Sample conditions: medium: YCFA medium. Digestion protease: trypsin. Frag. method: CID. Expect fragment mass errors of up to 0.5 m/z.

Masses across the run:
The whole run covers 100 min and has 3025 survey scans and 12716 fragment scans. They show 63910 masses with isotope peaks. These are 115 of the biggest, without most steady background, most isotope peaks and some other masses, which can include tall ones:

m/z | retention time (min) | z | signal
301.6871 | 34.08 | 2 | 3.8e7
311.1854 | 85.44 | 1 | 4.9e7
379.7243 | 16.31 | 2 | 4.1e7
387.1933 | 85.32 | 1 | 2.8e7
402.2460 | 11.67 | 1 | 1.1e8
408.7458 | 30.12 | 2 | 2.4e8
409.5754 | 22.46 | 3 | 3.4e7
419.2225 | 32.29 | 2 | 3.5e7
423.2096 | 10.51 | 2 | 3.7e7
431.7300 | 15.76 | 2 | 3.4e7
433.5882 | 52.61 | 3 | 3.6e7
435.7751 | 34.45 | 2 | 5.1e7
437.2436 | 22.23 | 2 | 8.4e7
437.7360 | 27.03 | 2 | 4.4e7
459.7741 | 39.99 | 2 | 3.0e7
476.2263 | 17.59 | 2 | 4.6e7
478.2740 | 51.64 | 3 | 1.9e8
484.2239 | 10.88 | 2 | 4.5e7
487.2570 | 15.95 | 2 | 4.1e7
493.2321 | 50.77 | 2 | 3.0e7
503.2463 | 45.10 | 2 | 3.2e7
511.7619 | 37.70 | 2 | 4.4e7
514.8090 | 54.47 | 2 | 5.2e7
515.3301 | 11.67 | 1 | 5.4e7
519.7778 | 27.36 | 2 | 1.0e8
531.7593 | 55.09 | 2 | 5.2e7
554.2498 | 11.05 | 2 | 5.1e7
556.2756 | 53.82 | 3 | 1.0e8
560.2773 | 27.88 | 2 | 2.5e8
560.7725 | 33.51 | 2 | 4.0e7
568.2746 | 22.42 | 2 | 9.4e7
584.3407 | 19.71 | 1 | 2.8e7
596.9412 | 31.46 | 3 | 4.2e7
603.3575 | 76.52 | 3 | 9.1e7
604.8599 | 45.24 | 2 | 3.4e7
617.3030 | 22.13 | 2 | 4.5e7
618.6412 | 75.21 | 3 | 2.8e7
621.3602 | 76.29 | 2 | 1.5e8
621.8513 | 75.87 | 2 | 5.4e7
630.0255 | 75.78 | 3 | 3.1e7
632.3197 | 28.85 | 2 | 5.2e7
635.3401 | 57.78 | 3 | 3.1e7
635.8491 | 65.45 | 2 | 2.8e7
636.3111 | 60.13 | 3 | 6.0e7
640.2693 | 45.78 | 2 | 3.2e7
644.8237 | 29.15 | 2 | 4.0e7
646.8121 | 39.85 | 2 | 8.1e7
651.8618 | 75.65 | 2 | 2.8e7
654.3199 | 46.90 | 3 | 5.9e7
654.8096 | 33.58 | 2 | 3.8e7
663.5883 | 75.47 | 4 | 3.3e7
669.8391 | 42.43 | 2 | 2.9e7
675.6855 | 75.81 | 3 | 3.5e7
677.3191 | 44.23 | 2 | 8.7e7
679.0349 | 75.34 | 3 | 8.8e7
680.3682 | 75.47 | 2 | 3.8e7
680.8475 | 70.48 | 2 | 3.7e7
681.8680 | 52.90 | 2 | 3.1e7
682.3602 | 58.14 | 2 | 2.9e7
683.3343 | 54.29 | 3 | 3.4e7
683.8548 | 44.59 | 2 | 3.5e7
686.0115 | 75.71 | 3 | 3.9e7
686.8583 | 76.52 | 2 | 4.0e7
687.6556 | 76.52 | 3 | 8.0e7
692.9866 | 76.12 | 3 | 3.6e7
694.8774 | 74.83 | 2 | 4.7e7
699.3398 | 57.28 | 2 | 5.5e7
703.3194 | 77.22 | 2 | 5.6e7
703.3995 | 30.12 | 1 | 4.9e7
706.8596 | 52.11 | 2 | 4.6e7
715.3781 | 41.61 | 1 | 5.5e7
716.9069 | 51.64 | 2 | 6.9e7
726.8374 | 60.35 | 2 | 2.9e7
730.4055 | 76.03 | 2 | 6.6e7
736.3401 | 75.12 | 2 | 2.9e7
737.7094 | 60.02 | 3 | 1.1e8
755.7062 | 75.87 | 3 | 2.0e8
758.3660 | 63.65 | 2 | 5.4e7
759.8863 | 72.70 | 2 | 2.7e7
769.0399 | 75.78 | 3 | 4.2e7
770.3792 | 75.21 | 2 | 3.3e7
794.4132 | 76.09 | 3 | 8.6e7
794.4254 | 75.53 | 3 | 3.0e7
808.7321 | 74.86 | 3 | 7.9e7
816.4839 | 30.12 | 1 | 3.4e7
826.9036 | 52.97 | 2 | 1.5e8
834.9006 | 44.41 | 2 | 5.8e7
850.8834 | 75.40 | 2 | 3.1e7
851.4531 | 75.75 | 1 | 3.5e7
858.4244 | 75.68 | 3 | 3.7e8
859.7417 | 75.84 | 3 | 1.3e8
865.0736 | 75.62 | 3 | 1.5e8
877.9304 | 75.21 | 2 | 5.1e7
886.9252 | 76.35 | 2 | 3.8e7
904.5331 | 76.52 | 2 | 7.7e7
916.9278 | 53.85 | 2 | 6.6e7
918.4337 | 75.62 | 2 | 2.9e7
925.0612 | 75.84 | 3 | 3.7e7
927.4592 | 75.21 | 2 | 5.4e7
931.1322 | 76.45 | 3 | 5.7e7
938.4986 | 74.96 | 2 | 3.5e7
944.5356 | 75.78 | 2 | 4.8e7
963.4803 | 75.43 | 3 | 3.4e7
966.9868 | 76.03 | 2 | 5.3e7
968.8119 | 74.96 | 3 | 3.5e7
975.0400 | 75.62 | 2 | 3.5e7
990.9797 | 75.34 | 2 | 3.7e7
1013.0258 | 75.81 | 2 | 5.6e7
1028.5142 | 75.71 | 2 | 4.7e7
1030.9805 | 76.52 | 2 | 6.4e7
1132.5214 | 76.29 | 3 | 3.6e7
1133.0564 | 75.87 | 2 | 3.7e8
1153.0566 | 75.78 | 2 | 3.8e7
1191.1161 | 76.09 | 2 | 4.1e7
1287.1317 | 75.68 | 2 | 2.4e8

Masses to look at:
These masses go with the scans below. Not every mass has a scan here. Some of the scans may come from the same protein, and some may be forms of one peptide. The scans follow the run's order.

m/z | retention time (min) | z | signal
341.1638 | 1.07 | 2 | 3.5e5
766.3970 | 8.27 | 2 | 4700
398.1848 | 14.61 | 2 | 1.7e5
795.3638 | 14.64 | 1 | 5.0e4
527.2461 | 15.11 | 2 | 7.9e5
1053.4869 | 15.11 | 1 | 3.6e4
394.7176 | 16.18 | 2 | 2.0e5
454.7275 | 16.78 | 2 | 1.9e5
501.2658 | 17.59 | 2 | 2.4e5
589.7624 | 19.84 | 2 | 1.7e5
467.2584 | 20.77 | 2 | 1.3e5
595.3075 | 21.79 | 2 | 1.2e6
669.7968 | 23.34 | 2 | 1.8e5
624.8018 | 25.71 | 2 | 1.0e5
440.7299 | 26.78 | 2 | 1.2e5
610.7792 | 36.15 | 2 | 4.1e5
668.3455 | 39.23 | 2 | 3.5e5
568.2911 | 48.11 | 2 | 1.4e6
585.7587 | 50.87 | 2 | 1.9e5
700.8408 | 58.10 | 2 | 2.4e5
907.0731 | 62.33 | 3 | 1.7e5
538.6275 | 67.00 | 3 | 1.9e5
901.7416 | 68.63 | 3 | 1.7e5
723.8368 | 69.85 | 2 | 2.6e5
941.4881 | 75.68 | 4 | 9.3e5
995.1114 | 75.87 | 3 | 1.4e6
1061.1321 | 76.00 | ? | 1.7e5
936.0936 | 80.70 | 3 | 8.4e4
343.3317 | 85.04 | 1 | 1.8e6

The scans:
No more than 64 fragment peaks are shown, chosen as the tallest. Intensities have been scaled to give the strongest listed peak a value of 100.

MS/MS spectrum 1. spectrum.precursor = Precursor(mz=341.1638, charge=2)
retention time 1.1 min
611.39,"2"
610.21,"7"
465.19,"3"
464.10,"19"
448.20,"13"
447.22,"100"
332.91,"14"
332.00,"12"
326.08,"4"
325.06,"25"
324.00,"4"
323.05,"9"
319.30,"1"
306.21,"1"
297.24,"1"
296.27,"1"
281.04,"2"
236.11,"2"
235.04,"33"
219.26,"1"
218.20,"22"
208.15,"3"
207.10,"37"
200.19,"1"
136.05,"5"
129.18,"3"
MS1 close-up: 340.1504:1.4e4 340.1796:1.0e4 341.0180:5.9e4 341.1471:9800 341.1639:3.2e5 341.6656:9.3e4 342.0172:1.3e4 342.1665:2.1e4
Fragment matches: {"y2+": 218.20, "y3+": 319.30, "y5+": 447.22, "b2+": 235.04, "b5+": 464.10, "y1-H2O+": 129.18, "a2+": 207.10, "prec-H2O++": 332.00, "y5+ iso1": 448.20, "b5+ iso1": 465.19}
Proposed peptides:
  M[Oxidation]SAGTAK | 0.35
Protein: Putative phage tail protein (MELS_1105, G0VPE9, Megasphaera elsdenii), if the peptide is right

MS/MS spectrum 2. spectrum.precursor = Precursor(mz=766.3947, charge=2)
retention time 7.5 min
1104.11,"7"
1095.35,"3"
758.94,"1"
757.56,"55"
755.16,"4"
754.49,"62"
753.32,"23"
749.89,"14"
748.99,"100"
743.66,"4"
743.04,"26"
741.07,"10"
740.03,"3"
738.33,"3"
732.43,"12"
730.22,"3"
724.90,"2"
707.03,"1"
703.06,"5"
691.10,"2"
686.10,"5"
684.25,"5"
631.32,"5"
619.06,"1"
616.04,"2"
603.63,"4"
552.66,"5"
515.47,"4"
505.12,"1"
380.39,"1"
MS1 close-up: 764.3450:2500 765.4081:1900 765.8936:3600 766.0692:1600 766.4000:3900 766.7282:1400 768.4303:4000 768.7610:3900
Fragment matches: none made
Proposed peptides: unknown

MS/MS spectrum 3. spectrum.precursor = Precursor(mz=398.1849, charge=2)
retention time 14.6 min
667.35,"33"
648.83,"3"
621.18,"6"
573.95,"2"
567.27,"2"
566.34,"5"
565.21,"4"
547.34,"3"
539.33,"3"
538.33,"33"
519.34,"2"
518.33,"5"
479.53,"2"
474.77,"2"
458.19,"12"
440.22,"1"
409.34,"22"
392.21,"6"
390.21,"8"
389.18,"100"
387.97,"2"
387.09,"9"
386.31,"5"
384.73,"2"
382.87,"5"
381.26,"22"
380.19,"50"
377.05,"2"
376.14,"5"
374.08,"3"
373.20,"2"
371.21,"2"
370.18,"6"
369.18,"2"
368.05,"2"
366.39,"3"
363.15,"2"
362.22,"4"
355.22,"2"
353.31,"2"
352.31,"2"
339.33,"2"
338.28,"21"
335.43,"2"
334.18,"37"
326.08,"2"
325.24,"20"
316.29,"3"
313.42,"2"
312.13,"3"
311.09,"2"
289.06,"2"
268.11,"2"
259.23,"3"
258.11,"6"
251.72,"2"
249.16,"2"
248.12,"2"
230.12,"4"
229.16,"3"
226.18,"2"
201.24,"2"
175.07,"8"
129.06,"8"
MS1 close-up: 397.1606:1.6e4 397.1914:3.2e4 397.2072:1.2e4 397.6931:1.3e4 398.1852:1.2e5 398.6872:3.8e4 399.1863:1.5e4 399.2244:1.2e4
Fragment matches: {"y1+": 175.07, "y2+": 338.28, "y3+": 409.34, "y4+": 538.33, "y5+": 667.35, "y5++": 334.18, "b2+": 129.06, "b3+": 258.11, "b4+": 387.09, "b5+": 458.19, "b6+": 621.18, "y3-NH3+": 392.21, "y5-H2O++": 325.24, "a3+": 230.12, "prec-H2O++": 389.18, "b4+ iso1": 387.97, "y4+ iso1": 539.33}
Proposed peptides:
  GAEEAYR | 0.99
Protein: DNA gyrase subunit A (gyrA, A0A1M6C5E6, Butyrivibrio fibrisolvens)

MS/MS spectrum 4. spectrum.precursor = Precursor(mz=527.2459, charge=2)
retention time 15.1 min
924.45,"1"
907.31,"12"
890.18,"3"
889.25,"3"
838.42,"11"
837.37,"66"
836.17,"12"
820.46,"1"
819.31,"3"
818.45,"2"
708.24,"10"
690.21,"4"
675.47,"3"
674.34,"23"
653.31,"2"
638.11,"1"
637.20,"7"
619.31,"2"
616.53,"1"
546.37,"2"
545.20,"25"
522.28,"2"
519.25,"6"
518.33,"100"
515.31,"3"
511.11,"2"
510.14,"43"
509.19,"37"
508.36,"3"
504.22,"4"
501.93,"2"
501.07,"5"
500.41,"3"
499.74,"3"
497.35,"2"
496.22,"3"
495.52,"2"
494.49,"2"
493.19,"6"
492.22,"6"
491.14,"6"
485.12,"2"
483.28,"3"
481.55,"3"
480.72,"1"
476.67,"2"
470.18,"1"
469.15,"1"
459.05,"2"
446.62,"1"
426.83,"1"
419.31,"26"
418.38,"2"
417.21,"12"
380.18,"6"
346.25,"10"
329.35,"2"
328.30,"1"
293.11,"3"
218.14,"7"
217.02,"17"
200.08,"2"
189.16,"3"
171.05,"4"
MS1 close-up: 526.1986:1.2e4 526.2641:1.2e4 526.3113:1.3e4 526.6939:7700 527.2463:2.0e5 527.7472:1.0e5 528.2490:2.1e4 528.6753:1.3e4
Fragment matches: {"y2+": 218.14, "y3+": 346.25, "y4+": 417.21, "y5+": 545.20, "y6+": 674.34, "y7+": 837.37, "y7++": 419.31, "y8++": 476.67, "b2+": 217.02, "b3+": 380.18, "b4+": 509.19, "b5+": 637.20, "b6+": 708.24, "b7+": 836.17, "b8+": 907.31, "b4-H2O+": 491.14, "b6-H2O+": 690.21, "b8-H2O+": 889.25, "a2+": 189.16, "prec-H2O++": 518.33, "y4+ iso1": 418.38, "y5+ iso1": 546.37, "b5+ iso1": 638.11, "y6+ iso1": 675.47, "y7+ iso1": 838.42}
Proposed peptides:
  TDYEQAQAK | 0.99
Protein: Multidrug efflux pump subunit AcrA (Membrane-fusion protein) (SAMN02745229_00488, A0A1M5T5S8, Butyrivibrio fibrisolvens)

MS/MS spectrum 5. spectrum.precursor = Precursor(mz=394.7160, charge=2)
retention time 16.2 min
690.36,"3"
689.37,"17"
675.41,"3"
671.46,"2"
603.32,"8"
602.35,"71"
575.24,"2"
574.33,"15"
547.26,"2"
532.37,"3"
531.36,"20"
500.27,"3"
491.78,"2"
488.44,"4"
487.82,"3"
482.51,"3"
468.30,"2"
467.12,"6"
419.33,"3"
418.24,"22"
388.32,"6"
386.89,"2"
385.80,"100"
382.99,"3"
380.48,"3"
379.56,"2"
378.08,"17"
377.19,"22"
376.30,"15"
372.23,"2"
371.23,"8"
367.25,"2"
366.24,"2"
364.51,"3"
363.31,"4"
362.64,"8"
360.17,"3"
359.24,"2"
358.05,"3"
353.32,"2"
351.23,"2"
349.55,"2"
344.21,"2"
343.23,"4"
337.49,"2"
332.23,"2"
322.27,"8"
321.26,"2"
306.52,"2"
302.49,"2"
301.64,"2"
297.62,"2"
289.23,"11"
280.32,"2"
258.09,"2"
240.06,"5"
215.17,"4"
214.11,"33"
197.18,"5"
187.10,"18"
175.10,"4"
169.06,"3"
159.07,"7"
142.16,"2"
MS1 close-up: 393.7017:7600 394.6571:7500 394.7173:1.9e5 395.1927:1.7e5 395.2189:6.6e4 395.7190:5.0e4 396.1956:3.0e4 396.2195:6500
Fragment matches: {"y1+": 175.10, "y2+": 289.23, "y3+": 418.24, "y4+": 531.36, "y5+": 602.35, "y6+": 689.37, "b2+": 187.10, "b3+": 258.09, "b4+": 371.23, "b5+": 500.27, "b2-H2O+": 169.06, "b3-H2O+": 240.06, "a2+": 159.07, "a4+": 343.23, "prec-H2O++": 385.80, "b4+ iso1": 372.23, "y3+ iso1": 419.33, "y4+ iso1": 532.37, "y5+ iso1": 603.32, "y6+ iso1": 690.36}
Proposed peptides:
  VSALENR | 0.98
Protein: SLH domain-containing protein (MELS_2084, G0VLV3, Megasphaera elsdenii)

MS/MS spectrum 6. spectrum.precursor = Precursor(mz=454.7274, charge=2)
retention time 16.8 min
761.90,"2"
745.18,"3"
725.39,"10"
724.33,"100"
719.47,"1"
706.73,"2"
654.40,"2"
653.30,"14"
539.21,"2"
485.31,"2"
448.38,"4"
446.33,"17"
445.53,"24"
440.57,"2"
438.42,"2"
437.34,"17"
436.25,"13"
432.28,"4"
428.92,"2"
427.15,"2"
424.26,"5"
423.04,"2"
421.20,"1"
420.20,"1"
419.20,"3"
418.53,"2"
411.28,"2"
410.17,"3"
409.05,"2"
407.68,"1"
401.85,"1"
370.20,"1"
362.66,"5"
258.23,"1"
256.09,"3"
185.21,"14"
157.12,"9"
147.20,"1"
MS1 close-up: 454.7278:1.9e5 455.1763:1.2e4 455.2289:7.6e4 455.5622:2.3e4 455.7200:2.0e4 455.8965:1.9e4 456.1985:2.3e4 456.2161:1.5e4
Fragment matches: {"y3+": 424.26, "y4+": 539.21, "y5+": 653.30, "y6+": 724.33, "y6++": 362.66, "y7++": 419.20, "b2+": 185.21, "b3+": 256.09, "y7-H2O++": 410.17, "b7-NH3+": 745.18, "a2+": 157.12, "prec-H2O++": 445.53, "y5+ iso1": 654.40, "y6+ iso1": 725.39}
Proposed peptides:
  ALANDNYK | 0.99
Protein: Uncharacterized protein (SAMN02745229_03674, A0A1M6E648, Butyrivibrio fibrisolvens)

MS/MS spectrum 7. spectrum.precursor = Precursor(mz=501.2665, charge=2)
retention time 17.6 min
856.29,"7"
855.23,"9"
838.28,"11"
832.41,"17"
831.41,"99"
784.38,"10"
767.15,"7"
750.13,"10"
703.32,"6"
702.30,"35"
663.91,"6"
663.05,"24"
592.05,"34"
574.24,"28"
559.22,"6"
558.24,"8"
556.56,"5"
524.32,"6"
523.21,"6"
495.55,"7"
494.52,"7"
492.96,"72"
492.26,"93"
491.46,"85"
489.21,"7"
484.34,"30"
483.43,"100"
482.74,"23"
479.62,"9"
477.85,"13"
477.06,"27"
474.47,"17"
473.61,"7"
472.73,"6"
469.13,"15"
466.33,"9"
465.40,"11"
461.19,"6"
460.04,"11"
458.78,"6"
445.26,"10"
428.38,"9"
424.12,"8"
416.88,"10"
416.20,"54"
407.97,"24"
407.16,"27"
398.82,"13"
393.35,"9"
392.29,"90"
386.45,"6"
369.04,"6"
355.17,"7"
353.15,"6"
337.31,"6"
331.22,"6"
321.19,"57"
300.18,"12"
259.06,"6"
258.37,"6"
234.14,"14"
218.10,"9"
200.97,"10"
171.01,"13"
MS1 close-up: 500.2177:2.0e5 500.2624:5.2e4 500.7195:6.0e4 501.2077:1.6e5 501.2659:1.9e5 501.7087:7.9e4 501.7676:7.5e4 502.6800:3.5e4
Fragment matches: {"y2+": 218.10, "y3+": 331.22, "y4+": 445.26, "y5+": 574.24, "y6+": 702.30, "y7+": 831.41, "y7++": 416.20, "b2+": 171.01, "b3+": 300.18, "b7+": 784.38, "b8+": 855.23, "b8-NH3+": 838.28, "prec-H2O++": 492.26, "y6+ iso1": 703.32, "y7+ iso1": 832.41}
Proposed peptides:
  AVEQENLAK | 0.99
Protein: Alpha-1,4 glucan phosphorylase (SAMN02745229_03087, A0A1M6B4F3, Butyrivibrio fibrisolvens)

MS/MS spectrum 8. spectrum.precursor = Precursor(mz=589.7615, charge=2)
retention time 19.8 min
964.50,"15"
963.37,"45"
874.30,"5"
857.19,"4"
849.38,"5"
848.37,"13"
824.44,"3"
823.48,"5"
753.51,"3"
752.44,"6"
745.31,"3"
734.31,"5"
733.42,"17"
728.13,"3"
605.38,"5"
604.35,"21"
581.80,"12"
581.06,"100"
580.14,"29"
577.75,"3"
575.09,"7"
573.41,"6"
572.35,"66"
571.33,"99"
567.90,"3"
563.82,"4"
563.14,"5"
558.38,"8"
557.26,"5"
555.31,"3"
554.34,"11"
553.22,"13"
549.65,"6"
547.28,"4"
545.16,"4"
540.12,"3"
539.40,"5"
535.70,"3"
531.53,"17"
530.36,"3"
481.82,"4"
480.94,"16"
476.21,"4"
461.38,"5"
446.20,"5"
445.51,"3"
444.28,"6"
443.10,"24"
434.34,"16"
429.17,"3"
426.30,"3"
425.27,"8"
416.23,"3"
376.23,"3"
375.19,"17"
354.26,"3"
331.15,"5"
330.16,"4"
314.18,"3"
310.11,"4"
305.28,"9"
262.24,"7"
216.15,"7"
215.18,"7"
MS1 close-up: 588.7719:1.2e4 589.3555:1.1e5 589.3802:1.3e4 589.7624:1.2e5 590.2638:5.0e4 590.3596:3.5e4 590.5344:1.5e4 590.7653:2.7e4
Fragment matches: {"y3+": 305.28, "y4+": 434.34, "y6+": 604.35, "y7+": 733.42, "y8+": 848.37, "y9+": 963.37, "b2+": 216.15, "b3+": 331.15, "b4+": 446.20, "b5+": 575.09, "b7+": 745.31, "b8+": 874.30, "b3-NH3+": 314.18, "b4-NH3+": 429.17, "b5-H2O+": 557.26, "prec-H2O++": 581.06, "y6+ iso1": 605.38, "y7+ iso1": 734.31, "y8+ iso1": 849.38, "y9+ iso1": 964.50}
Proposed peptides:
  TNDDEGLEGTK | 0.99
Protein: SLH domain-containing protein (MELS_2084, G0VLV3, Megasphaera elsdenii)

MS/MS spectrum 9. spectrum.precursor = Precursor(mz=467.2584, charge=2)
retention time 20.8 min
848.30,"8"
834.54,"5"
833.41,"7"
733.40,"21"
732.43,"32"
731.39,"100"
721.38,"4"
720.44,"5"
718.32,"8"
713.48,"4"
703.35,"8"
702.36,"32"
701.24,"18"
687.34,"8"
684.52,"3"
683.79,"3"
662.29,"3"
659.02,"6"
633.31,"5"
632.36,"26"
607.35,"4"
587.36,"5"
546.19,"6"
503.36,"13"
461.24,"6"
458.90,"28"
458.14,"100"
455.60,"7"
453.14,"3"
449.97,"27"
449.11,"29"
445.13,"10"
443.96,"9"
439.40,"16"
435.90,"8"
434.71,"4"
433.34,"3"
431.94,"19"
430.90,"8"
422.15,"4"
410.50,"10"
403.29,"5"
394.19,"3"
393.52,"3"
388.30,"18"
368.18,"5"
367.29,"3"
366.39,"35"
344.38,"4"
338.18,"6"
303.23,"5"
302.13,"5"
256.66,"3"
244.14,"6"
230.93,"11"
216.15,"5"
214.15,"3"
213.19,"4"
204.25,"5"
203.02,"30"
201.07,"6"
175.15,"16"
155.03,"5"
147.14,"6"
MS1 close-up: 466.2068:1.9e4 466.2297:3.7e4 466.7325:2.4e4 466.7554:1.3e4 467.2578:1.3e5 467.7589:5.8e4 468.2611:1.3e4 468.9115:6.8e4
Fragment matches: {"y1+": 147.14, "y3+": 388.30, "y4+": 503.36, "y5+": 632.36, "y6+": 731.39, "y6++": 366.39, "y7++": 431.94, "b2+": 203.02, "b3+": 302.13, "b5+": 546.19, "y6-H2O+": 713.48, "a2+": 175.15, "prec-H2O++": 458.14, "y5+ iso1": 633.31, "y6+ iso1": 732.43}
Proposed peptides:
  AMVEDLKK | 0.95
Protein: Phosphoenolpyruvate-protein phosphotransferase (SAMN02745229_00590, A0A1M5TQV7, Butyrivibrio fibrisolvens)

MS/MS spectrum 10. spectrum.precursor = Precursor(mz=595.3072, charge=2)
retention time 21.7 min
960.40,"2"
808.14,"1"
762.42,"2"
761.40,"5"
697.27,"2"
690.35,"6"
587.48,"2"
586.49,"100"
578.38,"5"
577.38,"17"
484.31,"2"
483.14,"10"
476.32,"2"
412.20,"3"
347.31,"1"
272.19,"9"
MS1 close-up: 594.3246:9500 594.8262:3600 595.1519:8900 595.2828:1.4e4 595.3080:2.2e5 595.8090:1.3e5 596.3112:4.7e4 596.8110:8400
Fragment matches: {"y3+": 347.31, "y4+": 476.32, "y5+": 577.38, "y6+": 690.35, "y7+": 761.40, "y9+": 960.40, "b4-NH3+": 412.20, "b5-NH3+": 483.14, "b7-NH3+": 697.27, "prec-H2O++": 586.49, "b5-NH3+ iso1": 484.31, "y5+ iso1": 578.38, "y7+ iso1": 762.42}
Proposed peptides:
  QTAQALTEAEK | 0.99
Protein: Multidrug efflux pump subunit AcrA (Membrane-fusion protein) (SAMN02745229_00488, A0A1M5T5S8, Butyrivibrio fibrisolvens)

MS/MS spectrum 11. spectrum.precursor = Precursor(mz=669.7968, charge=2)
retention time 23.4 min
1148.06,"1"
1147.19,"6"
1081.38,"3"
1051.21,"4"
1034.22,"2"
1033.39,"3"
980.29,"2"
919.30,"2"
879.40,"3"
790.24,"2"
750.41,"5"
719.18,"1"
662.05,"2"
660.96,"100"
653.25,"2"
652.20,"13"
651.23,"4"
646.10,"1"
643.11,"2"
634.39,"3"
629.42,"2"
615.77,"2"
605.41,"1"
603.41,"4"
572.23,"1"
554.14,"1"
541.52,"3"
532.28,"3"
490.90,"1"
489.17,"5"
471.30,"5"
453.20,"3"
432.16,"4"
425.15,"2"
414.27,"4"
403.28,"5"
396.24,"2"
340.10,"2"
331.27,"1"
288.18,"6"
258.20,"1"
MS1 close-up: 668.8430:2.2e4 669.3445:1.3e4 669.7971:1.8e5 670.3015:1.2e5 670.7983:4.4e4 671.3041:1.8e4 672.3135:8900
Fragment matches: {"y2+": 288.18, "y3+": 403.28, "y4+": 532.28, "y5+": 603.41, "y6+": 750.41, "y7+": 879.40, "y9+": 1081.38, "b7-NH3+": 790.24, "b8-NH3+": 919.30, "b9-H2O+": 1033.39, "a4+": 432.16, "prec-H2O++": 660.96, "b9-H2O+ iso1": 1034.22}
Proposed peptides:
  QETTEM[Oxidation]AEDIR | 0.99
Protein: Phosphoenolpyruvate-protein phosphotransferase (SAMN02745229_00590, A0A1M5TQV7, Butyrivibrio fibrisolvens)

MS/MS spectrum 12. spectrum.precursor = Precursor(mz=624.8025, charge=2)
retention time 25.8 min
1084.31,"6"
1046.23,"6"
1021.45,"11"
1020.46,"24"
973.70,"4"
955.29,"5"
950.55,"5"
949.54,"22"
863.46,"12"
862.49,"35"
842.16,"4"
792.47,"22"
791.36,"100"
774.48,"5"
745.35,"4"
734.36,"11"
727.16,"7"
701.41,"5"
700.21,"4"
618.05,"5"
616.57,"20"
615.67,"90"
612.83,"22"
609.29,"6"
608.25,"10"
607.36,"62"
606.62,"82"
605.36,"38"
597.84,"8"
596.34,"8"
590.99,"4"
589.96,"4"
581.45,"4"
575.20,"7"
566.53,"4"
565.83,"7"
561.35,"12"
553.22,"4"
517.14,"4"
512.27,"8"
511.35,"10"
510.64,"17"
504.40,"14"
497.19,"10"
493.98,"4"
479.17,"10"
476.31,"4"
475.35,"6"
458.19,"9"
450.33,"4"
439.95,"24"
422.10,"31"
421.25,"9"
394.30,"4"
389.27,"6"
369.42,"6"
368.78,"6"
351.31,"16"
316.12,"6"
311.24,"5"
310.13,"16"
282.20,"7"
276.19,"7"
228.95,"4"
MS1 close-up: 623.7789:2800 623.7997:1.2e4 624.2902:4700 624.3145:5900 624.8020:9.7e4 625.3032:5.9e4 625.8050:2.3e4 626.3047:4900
Fragment matches: {"y2+": 276.19, "y3+": 389.27, "y4+": 504.40, "y5+": 605.36, "y6+": 734.36, "y7+": 791.36, "y8+": 862.49, "y9+": 949.54, "y9++": 475.35, "y10+": 1020.46, "y10++": 510.64, "b5+": 458.19, "b8+": 745.35, "y7-NH3+": 774.48, "b3-H2O+": 282.20, "b6-H2O+": 497.19, "prec-H2O++": 615.67, "y7+ iso1": 792.47, "y8+ iso1": 863.46, "y9+ iso1": 950.55, "y10+ iso1": 1021.45}
Proposed peptides:
  EVASAGETDIEK | 0.99
Protein: DhaL domain-containing protein (SAMN02745229_02239, A0A1M5ZGR2, Butyrivibrio fibrisolvens)

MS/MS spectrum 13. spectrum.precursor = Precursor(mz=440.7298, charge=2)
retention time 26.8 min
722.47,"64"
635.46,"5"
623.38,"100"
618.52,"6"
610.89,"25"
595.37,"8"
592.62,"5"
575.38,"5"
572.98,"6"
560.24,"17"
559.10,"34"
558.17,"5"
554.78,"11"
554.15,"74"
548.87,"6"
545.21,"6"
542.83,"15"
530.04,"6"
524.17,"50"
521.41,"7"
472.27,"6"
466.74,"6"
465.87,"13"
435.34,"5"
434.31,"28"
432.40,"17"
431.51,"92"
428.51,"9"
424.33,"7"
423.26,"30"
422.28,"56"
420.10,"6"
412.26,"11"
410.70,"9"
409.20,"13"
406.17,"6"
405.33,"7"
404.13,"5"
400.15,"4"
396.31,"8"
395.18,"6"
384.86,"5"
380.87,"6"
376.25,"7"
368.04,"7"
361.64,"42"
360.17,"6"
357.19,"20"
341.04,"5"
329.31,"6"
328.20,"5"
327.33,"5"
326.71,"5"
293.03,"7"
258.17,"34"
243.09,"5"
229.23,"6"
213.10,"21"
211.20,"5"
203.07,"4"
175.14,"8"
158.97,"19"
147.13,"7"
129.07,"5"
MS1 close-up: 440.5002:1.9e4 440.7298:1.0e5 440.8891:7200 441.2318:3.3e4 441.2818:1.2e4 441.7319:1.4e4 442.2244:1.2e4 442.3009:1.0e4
Fragment matches: {"y1+": 175.14, "y3+": 409.20, "y4+": 524.17, "y5+": 623.38, "y6+": 722.47, "y6++": 361.64, "b2+": 158.97, "b3+": 258.17, "b4+": 357.19, "b5+": 472.27, "b6+": 635.46, "prec-H2O++": 431.51}
Proposed peptides:
  SAVVDYAR | 0.90
Protein: Multiple sugar transport system substrate-binding protein (SAMN02745229_00141, A0A1M5PZ88, Butyrivibrio fibrisolvens)

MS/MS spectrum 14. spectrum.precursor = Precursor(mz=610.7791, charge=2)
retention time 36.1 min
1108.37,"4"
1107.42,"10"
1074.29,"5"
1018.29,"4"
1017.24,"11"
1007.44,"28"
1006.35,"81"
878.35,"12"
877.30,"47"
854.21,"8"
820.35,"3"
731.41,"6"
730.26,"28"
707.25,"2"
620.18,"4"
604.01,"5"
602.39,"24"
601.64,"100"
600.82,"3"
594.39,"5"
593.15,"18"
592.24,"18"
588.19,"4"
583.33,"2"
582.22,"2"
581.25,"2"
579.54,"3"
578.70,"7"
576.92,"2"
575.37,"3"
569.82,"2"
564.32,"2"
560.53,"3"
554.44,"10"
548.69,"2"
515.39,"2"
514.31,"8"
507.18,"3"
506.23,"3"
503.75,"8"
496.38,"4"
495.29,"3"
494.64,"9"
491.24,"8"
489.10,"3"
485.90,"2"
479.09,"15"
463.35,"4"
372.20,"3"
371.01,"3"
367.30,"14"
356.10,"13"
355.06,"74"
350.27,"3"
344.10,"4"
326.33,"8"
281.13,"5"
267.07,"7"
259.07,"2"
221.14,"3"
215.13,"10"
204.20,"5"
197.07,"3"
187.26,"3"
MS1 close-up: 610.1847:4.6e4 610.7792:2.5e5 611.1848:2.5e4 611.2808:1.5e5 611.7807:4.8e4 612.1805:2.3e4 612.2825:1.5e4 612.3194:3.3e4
Fragment matches: {"y2+": 204.20, "y3+": 367.30, "y4+": 514.31, "y6+": 730.26, "y7+": 877.30, "y8+": 1006.35, "y8++": 503.75, "y9+": 1107.42, "y9++": 554.44, "b2+": 215.13, "b3+": 344.10, "b4+": 491.24, "b5+": 620.18, "b6+": 707.25, "b7+": 854.21, "b8+": 1017.24, "b9+": 1074.29, "y8-H2O++": 494.64, "b2-H2O+": 197.07, "a5+": 592.24, "prec-H2O++": 601.64, "y4+ iso1": 515.39, "y6+ iso1": 731.41, "y7+ iso1": 878.35, "y8+ iso1": 1007.44, "b8+ iso1": 1018.29, "y9+ iso1": 1108.37}
Proposed peptides:
  ITEFESM[Oxidation]YGK | 0.99
Protein: Multidrug efflux pump subunit AcrA (Membrane-fusion protein) (SAMN02745229_00488, A0A1M5T5S8, Butyrivibrio fibrisolvens)

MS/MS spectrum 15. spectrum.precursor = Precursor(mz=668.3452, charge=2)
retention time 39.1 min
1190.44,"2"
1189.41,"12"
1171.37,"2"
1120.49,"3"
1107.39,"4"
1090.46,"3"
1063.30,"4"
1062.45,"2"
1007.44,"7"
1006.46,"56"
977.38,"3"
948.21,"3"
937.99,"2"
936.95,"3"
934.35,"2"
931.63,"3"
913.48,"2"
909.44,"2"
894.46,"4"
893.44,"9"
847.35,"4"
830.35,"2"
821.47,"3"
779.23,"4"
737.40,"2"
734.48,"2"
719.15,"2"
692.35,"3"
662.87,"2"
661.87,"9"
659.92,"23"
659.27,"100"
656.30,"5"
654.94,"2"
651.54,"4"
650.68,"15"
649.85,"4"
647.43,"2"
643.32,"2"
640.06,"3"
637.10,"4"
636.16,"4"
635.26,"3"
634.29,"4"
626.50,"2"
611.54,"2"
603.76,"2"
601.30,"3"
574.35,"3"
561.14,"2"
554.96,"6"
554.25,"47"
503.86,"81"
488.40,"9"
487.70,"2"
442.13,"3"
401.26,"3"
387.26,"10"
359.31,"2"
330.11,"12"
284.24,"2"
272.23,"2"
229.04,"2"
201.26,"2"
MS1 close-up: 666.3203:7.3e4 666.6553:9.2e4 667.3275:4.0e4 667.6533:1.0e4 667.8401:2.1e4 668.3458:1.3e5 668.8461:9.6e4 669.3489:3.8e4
Fragment matches: {"y3+": 359.31, "y5+": 574.35, "y9+": 1006.46, "y9++": 503.86, "y10+": 1107.39, "y10++": 554.25, "b3+": 330.11, "b9+": 977.38, "b11+": 1189.41, "prec-H2O++": 659.27, "y9+ iso1": 1007.44, "b11+ iso1": 1190.44}
Proposed peptides:
  DLTPSM[Oxidation]TSQIVK | 0.99
Protein: Phosphoenolpyruvate-protein phosphotransferase (SAMN02745229_00590, A0A1M5TQV7, Butyrivibrio fibrisolvens)

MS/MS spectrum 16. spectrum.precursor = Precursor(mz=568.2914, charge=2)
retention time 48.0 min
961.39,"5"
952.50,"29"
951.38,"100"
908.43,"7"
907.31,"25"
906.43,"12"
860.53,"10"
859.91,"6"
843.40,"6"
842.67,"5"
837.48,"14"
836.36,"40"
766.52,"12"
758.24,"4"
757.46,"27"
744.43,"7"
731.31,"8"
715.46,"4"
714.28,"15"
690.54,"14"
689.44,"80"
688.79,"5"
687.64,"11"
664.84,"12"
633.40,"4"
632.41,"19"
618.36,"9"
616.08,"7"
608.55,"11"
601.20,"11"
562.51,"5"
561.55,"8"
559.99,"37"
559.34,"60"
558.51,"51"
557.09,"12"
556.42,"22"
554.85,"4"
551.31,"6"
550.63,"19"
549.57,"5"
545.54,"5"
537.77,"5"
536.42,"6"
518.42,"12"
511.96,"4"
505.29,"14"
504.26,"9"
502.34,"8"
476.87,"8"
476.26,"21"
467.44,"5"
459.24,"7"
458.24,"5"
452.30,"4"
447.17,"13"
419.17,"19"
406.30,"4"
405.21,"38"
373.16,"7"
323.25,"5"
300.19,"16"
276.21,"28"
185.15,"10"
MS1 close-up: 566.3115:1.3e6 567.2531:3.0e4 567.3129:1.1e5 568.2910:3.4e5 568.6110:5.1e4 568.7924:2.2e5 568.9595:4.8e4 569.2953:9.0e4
Fragment matches: {"y2+": 276.21, "y3+": 405.21, "y4+": 518.42, "y5+": 632.41, "y6+": 689.44, "y7+": 836.36, "y8+": 951.38, "y9++": 511.96, "b2+": 185.15, "b3+": 300.19, "b4+": 447.17, "b5+": 504.26, "b6+": 618.36, "b7+": 731.31, "b8+": 860.53, "b9+": 961.39, "b6-NH3+": 601.20, "b7-NH3+": 714.28, "b8-NH3+": 843.40, "a4+ or y7++": 419.17, "y8++ or a5+": 476.26, "prec-H2O++": 559.34, "y3+ iso1": 406.30, "y5+ iso1": 633.40, "y6+ iso1": 690.54, "b7-NH3+ iso1": 715.46, "y7+ iso1": 837.48, "y8+ iso1": 952.50}
Proposed peptides:
  LADFGNLETR | 0.99
Protein: Multidrug efflux pump subunit AcrA (Membrane-fusion protein) (SAMN02745229_00488, A0A1M5T5S8, Butyrivibrio fibrisolvens)

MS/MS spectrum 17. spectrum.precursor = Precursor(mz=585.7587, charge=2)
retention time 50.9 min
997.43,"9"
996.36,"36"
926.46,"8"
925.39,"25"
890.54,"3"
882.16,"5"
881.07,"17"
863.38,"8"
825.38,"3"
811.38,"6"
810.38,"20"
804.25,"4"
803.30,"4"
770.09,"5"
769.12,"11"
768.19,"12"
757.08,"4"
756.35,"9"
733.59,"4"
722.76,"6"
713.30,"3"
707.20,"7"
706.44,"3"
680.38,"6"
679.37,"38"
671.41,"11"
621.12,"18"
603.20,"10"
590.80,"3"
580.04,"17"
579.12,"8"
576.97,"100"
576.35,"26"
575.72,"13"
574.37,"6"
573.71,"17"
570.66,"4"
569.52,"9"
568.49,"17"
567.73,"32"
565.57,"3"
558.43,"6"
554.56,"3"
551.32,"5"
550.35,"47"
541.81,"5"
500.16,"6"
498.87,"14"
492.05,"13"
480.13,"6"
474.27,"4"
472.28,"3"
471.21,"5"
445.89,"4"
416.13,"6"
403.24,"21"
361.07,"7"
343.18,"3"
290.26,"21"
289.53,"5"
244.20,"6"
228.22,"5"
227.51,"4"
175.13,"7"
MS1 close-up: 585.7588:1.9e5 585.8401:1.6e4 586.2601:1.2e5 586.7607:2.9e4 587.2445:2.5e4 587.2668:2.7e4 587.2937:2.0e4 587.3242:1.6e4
Fragment matches: {"y2+": 290.26, "y3+": 403.24, "y4+": 550.35, "y5+": 679.37, "y6+": 810.38, "y7+": 925.39, "y8++": 498.87, "b4+": 361.07, "b5+": 492.05, "b6+": 621.12, "b7+": 768.19, "b3-H2O+": 228.22, "b4-H2O+": 343.18, "b5-H2O+": 474.27, "b6-H2O+": 603.20, "b8-H2O+": 863.38, "y8+ or b9+": 996.36, "prec-H2O++": 576.97, "y4+ iso1": 551.32, "y5+ iso1": 680.38, "y6+ iso1": 811.38, "y7+ iso1": 926.46}
Proposed peptides:
  SSADMEFLDR | 0.99
Protein: Uncharacterized protein (SAMN02745229_03674, A0A1M6E648, Butyrivibrio fibrisolvens)

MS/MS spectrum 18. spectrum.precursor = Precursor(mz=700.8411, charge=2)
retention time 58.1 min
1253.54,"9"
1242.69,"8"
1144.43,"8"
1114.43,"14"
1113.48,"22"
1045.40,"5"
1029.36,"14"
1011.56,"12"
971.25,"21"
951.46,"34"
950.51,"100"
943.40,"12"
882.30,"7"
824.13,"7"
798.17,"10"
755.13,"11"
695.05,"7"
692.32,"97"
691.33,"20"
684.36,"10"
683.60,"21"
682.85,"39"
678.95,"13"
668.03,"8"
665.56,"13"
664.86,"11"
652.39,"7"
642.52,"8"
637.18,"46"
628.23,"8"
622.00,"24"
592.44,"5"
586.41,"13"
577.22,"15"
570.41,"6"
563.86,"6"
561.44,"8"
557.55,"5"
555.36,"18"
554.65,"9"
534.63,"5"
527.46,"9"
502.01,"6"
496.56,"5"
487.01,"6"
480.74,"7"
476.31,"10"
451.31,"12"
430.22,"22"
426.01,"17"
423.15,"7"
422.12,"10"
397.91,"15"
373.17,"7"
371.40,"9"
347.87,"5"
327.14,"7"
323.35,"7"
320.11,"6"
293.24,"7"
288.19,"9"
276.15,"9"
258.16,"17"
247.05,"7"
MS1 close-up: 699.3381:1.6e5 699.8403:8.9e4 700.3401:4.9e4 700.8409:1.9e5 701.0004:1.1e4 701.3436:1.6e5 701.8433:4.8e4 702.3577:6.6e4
Fragment matches: {"y2+": 276.15, "y3+": 373.17, "y4+": 430.22, "y5+": 577.22, "y8+": 950.51, "y9+": 1113.48, "y10+": 1242.69, "y10++": 622.00, "y11++": 665.56, "b3+": 288.19, "y2-H2O+": 258.16, "a8+": 943.40, "y8+ iso1": 951.46, "y9+ iso1": 1114.43}
Proposed peptides:
  ASEYPYIFGPEK | 0.99
Protein: Uncharacterized protein (SAMN02745229_03674, A0A1M6E648, Butyrivibrio fibrisolvens)

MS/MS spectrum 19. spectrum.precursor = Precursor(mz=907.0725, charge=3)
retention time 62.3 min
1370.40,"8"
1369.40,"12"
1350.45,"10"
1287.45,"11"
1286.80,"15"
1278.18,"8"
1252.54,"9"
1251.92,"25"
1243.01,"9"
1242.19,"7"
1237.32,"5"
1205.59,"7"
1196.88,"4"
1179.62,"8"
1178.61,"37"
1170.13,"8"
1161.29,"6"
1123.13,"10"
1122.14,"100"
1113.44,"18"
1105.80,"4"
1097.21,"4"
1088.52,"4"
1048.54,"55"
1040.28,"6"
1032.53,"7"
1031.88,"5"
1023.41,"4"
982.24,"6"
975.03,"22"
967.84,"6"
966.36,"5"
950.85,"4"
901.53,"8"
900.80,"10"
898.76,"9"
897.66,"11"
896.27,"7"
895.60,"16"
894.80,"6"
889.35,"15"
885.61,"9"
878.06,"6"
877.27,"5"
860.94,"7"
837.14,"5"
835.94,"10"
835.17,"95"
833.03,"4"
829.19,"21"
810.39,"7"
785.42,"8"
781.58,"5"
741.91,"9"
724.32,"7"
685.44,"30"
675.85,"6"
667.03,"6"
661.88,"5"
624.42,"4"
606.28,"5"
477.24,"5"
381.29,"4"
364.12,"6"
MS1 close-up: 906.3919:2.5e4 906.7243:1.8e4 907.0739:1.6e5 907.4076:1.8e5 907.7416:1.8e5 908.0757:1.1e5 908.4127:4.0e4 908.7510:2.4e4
Fragment matches: {"y3+": 381.29, "y6+": 785.42, "y11+": 1369.40, "y11++": 685.44, "y12++": 741.91, "y13++": 810.39, "y14++": 860.94, "y16++": 975.03, "y17++": 1048.54, "y18++": 1122.14, "y19++": 1178.61, "y20++": 1251.92, "y20+++": 835.17, "b4+": 477.24, "b5+": 624.42, "b10+": 1237.32, "b11+": 1350.45, "b11++": 675.85, "b12++": 724.32, "b13++": 781.58, "b16++": 967.84, "b17++": 1031.88, "b19++": 1170.13, "b20++": 1205.59, "b21++": 1286.80, "y7-H2O+": 896.27, "y20-H2O++": 1243.01, "y18-NH3++ or y18-H2O++": 1113.44, "y11+ iso1": 1370.40}
Proposed peptides:
  SEFLFM[Oxidation]NNTHLPNEDEQFEAYK | 0.99
Protein: Phosphoenolpyruvate-protein phosphotransferase (SAMN02745229_00590, A0A1M5TQV7, Butyrivibrio fibrisolvens)

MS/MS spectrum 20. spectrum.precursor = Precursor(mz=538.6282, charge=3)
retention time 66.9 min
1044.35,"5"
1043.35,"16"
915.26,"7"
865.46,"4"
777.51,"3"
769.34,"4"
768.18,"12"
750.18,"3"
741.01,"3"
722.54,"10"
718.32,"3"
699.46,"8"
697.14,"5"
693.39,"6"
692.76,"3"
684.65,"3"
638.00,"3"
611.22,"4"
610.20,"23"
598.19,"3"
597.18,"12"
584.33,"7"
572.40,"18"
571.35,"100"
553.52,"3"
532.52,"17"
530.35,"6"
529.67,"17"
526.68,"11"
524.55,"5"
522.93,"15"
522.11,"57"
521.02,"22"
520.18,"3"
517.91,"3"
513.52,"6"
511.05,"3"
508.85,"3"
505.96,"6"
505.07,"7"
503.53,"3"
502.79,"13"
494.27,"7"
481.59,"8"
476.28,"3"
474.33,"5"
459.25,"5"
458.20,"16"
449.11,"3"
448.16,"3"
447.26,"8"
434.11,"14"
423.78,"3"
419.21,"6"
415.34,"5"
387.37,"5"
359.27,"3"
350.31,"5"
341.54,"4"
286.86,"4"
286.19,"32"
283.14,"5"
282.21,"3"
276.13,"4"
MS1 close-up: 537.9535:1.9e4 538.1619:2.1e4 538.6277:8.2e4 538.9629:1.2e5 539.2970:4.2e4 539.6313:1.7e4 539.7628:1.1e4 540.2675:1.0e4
Fragment matches: {"y4+": 474.33, "y5+": 571.35, "y5++": 286.19, "y7++": 423.78, "y9++": 502.79, "y10++": 584.33, "y12++": 722.54, "b4+": 447.26, "b5+": 610.20, "b6+": 697.14, "b7+": 768.18, "b8+": 915.26, "b8++": 458.20, "b9+": 1043.35, "b9++": 522.11, "prec-H2O+++": 532.52, "b4+ iso1": 448.16, "y5+ iso1": 572.40, "b5+ iso1": 611.22, "b7+ iso1": 769.34, "b9+ iso1": 1044.35}
Proposed peptides:
  VAYLYSAFQPSVLR | 0.99
Protein: Phosphoenolpyruvate-protein phosphotransferase (SAMN02745229_00590, A0A1M5TQV7, Butyrivibrio fibrisolvens)

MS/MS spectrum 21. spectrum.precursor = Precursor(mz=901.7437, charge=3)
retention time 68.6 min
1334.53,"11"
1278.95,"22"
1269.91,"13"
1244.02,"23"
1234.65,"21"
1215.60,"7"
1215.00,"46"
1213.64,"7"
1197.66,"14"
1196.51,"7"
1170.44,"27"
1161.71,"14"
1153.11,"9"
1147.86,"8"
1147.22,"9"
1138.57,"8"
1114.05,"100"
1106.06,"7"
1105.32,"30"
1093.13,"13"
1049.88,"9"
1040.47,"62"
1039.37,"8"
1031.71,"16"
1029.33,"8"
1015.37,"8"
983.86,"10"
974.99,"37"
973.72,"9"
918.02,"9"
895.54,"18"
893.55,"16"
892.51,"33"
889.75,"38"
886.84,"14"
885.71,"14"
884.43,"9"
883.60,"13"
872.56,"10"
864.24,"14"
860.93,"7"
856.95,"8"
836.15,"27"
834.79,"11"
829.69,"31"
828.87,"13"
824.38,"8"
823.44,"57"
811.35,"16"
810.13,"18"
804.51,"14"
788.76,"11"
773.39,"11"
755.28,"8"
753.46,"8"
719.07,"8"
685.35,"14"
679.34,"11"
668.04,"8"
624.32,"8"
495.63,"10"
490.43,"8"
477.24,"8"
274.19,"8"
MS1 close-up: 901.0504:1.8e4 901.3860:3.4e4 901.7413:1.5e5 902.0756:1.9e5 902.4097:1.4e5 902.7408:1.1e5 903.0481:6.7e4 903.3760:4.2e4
Compared with scan 19, this peptide measures about 15.99 Da lighter. Recurring here: that scan's b4+, b5+, y11++, y14++ and y16++. Moved by the same mass, divided by the ion's charge: scan 19's b11+ to 1334.53, b11++ to 668.04, b13++ to 773.39, b20++ to 1197.66, b21++ to 1278.95.
Fragment matches: {"y8+": 1029.33, "y11++": 685.35, "y14++": 860.93, "y15++": 918.02, "y16++": 974.99, "y17++": 1040.47, "y18++": 1114.05, "y19++": 1170.44, "y20++": 1244.02, "b4+": 477.24, "b5+": 624.32, "b6+": 755.28, "b11+": 1334.53, "b11++": 668.04, "b13++": 773.39, "b15++": 895.54, "b20++": 1197.66, "b21++": 1278.95, "b14-H2O++": 828.87, "b19-H2O++": 1153.11, "y20+++ or b14-NH3++": 829.69, "y19-H2O++ or b19++": 1161.71}
Proposed peptides:
  SEFLFMNNTHLPNEDEQFEAYK | 0.99
Protein: Phosphoenolpyruvate-protein phosphotransferase (SAMN02745229_00590, A0A1M5TQV7, Butyrivibrio fibrisolvens)

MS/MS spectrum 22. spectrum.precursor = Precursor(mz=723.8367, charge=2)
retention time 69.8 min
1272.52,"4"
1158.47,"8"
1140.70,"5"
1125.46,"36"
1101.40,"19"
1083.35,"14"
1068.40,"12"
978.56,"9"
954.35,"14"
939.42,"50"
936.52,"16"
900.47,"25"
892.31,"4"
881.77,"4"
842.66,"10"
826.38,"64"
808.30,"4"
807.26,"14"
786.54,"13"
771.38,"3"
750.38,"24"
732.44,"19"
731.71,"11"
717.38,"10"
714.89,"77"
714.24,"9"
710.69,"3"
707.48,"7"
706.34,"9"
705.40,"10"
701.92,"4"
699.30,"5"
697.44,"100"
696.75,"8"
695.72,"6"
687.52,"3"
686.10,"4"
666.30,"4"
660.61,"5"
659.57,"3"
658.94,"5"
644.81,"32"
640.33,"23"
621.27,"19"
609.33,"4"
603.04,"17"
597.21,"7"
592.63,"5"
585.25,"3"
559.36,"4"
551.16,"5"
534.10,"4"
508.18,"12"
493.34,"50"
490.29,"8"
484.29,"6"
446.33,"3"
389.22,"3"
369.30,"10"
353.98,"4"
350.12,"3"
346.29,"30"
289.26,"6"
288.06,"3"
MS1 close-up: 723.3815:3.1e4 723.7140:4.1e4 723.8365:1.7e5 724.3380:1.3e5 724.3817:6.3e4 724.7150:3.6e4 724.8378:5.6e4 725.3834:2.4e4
Fragment matches: {"y3+": 289.26, "y4+": 346.29, "y5+": 493.34, "y6+": 640.33, "y7+": 697.44, "y8+": 826.38, "y9+": 939.42, "y10+": 1068.40, "y11+": 1125.46, "y12++": 644.81, "b5+": 508.18, "b6+": 621.27, "b7+": 750.38, "b8+": 807.26, "b9+": 954.35, "b10+": 1101.40, "b11+": 1158.47, "b13+": 1272.52, "b5-H2O+": 490.29, "b7-H2O+": 732.44, "b9-H2O+": 936.52, "b10-H2O+": 1083.35, "prec-H2O++": 714.89}
Proposed peptides:
  TGYGELEGFFGGGR | 0.99
Protein: SLH domain-containing protein (MELS_2084, G0VLV3, Megasphaera elsdenii)

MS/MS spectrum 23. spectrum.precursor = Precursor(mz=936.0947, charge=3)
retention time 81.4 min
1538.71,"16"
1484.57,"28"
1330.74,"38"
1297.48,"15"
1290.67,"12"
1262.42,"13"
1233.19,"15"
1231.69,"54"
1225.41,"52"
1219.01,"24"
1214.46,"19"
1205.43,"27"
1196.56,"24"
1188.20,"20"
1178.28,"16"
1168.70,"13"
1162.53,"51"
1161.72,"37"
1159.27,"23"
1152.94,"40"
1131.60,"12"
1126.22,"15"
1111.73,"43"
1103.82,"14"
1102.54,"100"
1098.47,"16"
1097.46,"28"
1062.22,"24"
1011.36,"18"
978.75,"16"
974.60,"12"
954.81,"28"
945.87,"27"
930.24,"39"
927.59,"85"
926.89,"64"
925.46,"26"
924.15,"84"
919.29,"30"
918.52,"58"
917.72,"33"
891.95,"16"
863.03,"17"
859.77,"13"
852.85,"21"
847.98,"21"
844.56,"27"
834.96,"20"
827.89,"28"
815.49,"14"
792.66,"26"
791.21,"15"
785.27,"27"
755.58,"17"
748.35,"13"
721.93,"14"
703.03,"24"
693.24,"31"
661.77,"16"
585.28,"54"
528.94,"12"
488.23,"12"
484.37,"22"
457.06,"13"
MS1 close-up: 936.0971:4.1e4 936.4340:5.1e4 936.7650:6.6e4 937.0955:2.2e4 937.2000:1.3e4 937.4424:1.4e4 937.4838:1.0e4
Fragment matches: none made
Proposed peptides: not identified

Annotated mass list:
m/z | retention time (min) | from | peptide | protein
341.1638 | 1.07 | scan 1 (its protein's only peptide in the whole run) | M[Oxidation]SAGTAK (only a guess) | Putative phage tail protein (G0VPE9), if the peptide is right (rests on one peptide)
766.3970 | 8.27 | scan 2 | not assigned | -
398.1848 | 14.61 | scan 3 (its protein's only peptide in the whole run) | GAEEAYR | gyrA (rests on one peptide)
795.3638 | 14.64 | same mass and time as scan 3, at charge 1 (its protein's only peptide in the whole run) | GAEEAYR | gyrA (rests on one peptide)
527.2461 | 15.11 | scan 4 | TDYEQAQAK | Multidrug efflux pump subunit AcrA (Membrane-fusion protein) (A0A1M5T5S8)
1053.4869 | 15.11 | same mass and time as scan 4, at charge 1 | TDYEQAQAK | Multidrug efflux pump subunit AcrA (Membrane-fusion protein) (A0A1M5T5S8)
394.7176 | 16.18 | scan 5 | VSALENR | SLH domain-containing protein (G0VLV3)
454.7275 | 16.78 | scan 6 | ALANDNYK | Uncharacterized protein (A0A1M6E648)
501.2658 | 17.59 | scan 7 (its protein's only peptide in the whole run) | AVEQENLAK | Alpha-1,4 glucan phosphorylase (A0A1M6B4F3) (rests on one peptide)
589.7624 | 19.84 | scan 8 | TNDDEGLEGTK | SLH domain-containing protein (G0VLV3)
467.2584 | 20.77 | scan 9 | AMVEDLKK | Phosphoenolpyruvate-protein phosphotransferase (A0A1M5TQV7)
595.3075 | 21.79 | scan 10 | QTAQALTEAEK | Multidrug efflux pump subunit AcrA (Membrane-fusion protein) (A0A1M5T5S8)
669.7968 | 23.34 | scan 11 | QETTEM[Oxidation]AEDIR | Phosphoenolpyruvate-protein phosphotransferase (A0A1M5TQV7)
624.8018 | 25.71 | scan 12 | EVASAGETDIEK | DhaL domain-containing protein (A0A1M5ZGR2)
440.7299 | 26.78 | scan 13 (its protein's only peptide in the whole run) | SAVVDYAR | Multiple sugar transport system substrate-binding protein (A0A1M5PZ88) (rests on one peptide)
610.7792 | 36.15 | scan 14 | ITEFESM[Oxidation]YGK | Multidrug efflux pump subunit AcrA (Membrane-fusion protein) (A0A1M5T5S8)
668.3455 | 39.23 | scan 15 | DLTPSM[Oxidation]TSQIVK | Phosphoenolpyruvate-protein phosphotransferase (A0A1M5TQV7)
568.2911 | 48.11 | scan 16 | LADFGNLETR | Multidrug efflux pump subunit AcrA (Membrane-fusion protein) (A0A1M5T5S8)
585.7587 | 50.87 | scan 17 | SSADMEFLDR | Uncharacterized protein (A0A1M6E648)
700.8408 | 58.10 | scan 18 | ASEYPYIFGPEK | Uncharacterized protein (A0A1M6E648)
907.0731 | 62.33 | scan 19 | SEFLFM[Oxidation]NNTHLPNEDEQFEAYK | Phosphoenolpyruvate-protein phosphotransferase (A0A1M5TQV7)
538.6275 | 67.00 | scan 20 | VAYLYSAFQPSVLR | Phosphoenolpyruvate-protein phosphotransferase (A0A1M5TQV7)
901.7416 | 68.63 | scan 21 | SEFLFMNNTHLPNEDEQFEAYK | Phosphoenolpyruvate-protein phosphotransferase (A0A1M5TQV7)
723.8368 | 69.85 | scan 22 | TGYGELEGFFGGGR | SLH domain-containing protein (G0VLV3)
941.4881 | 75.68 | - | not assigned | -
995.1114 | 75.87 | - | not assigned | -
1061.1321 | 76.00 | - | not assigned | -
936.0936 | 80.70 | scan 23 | not assigned | -
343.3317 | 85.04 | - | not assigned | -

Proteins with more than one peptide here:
- Scans 4, 10, 14 and 16: 4 peptides of Multidrug efflux pump subunit AcrA (Membrane-fusion protein) (SAMN02745229_00488, A0A1M5T5S8, Butyrivibrio fibrisolvens). These scans cover residues 351-360, 403-412, 430-440 and 460-468 of its 674 residues.
- Scans 5, 8 and 22: 3 peptides of SLH domain-containing protein (MELS_2084, G0VLV3, Megasphaera elsdenii). These scans cover residues 107-113 and 259-283 of its 445 residues.
- Scans 6, 17 and 18: 3 peptides of Uncharacterized protein (SAMN02745229_03674, A0A1M6E648, Butyrivibrio fibrisolvens). These scans cover residues 166-177, 480-489 and 522-529 of its 971 residues.
- Scans 9, 11, 15, 19, 20 and 21: 5 peptides of Phosphoenolpyruvate-protein phosphotransferase (SAMN02745229_00590, A0A1M5TQV7, Butyrivibrio fibrisolvens). These scans cover residues 50-60, 159-170, 294-315, 401-408 and 467-480 of its 568 residues.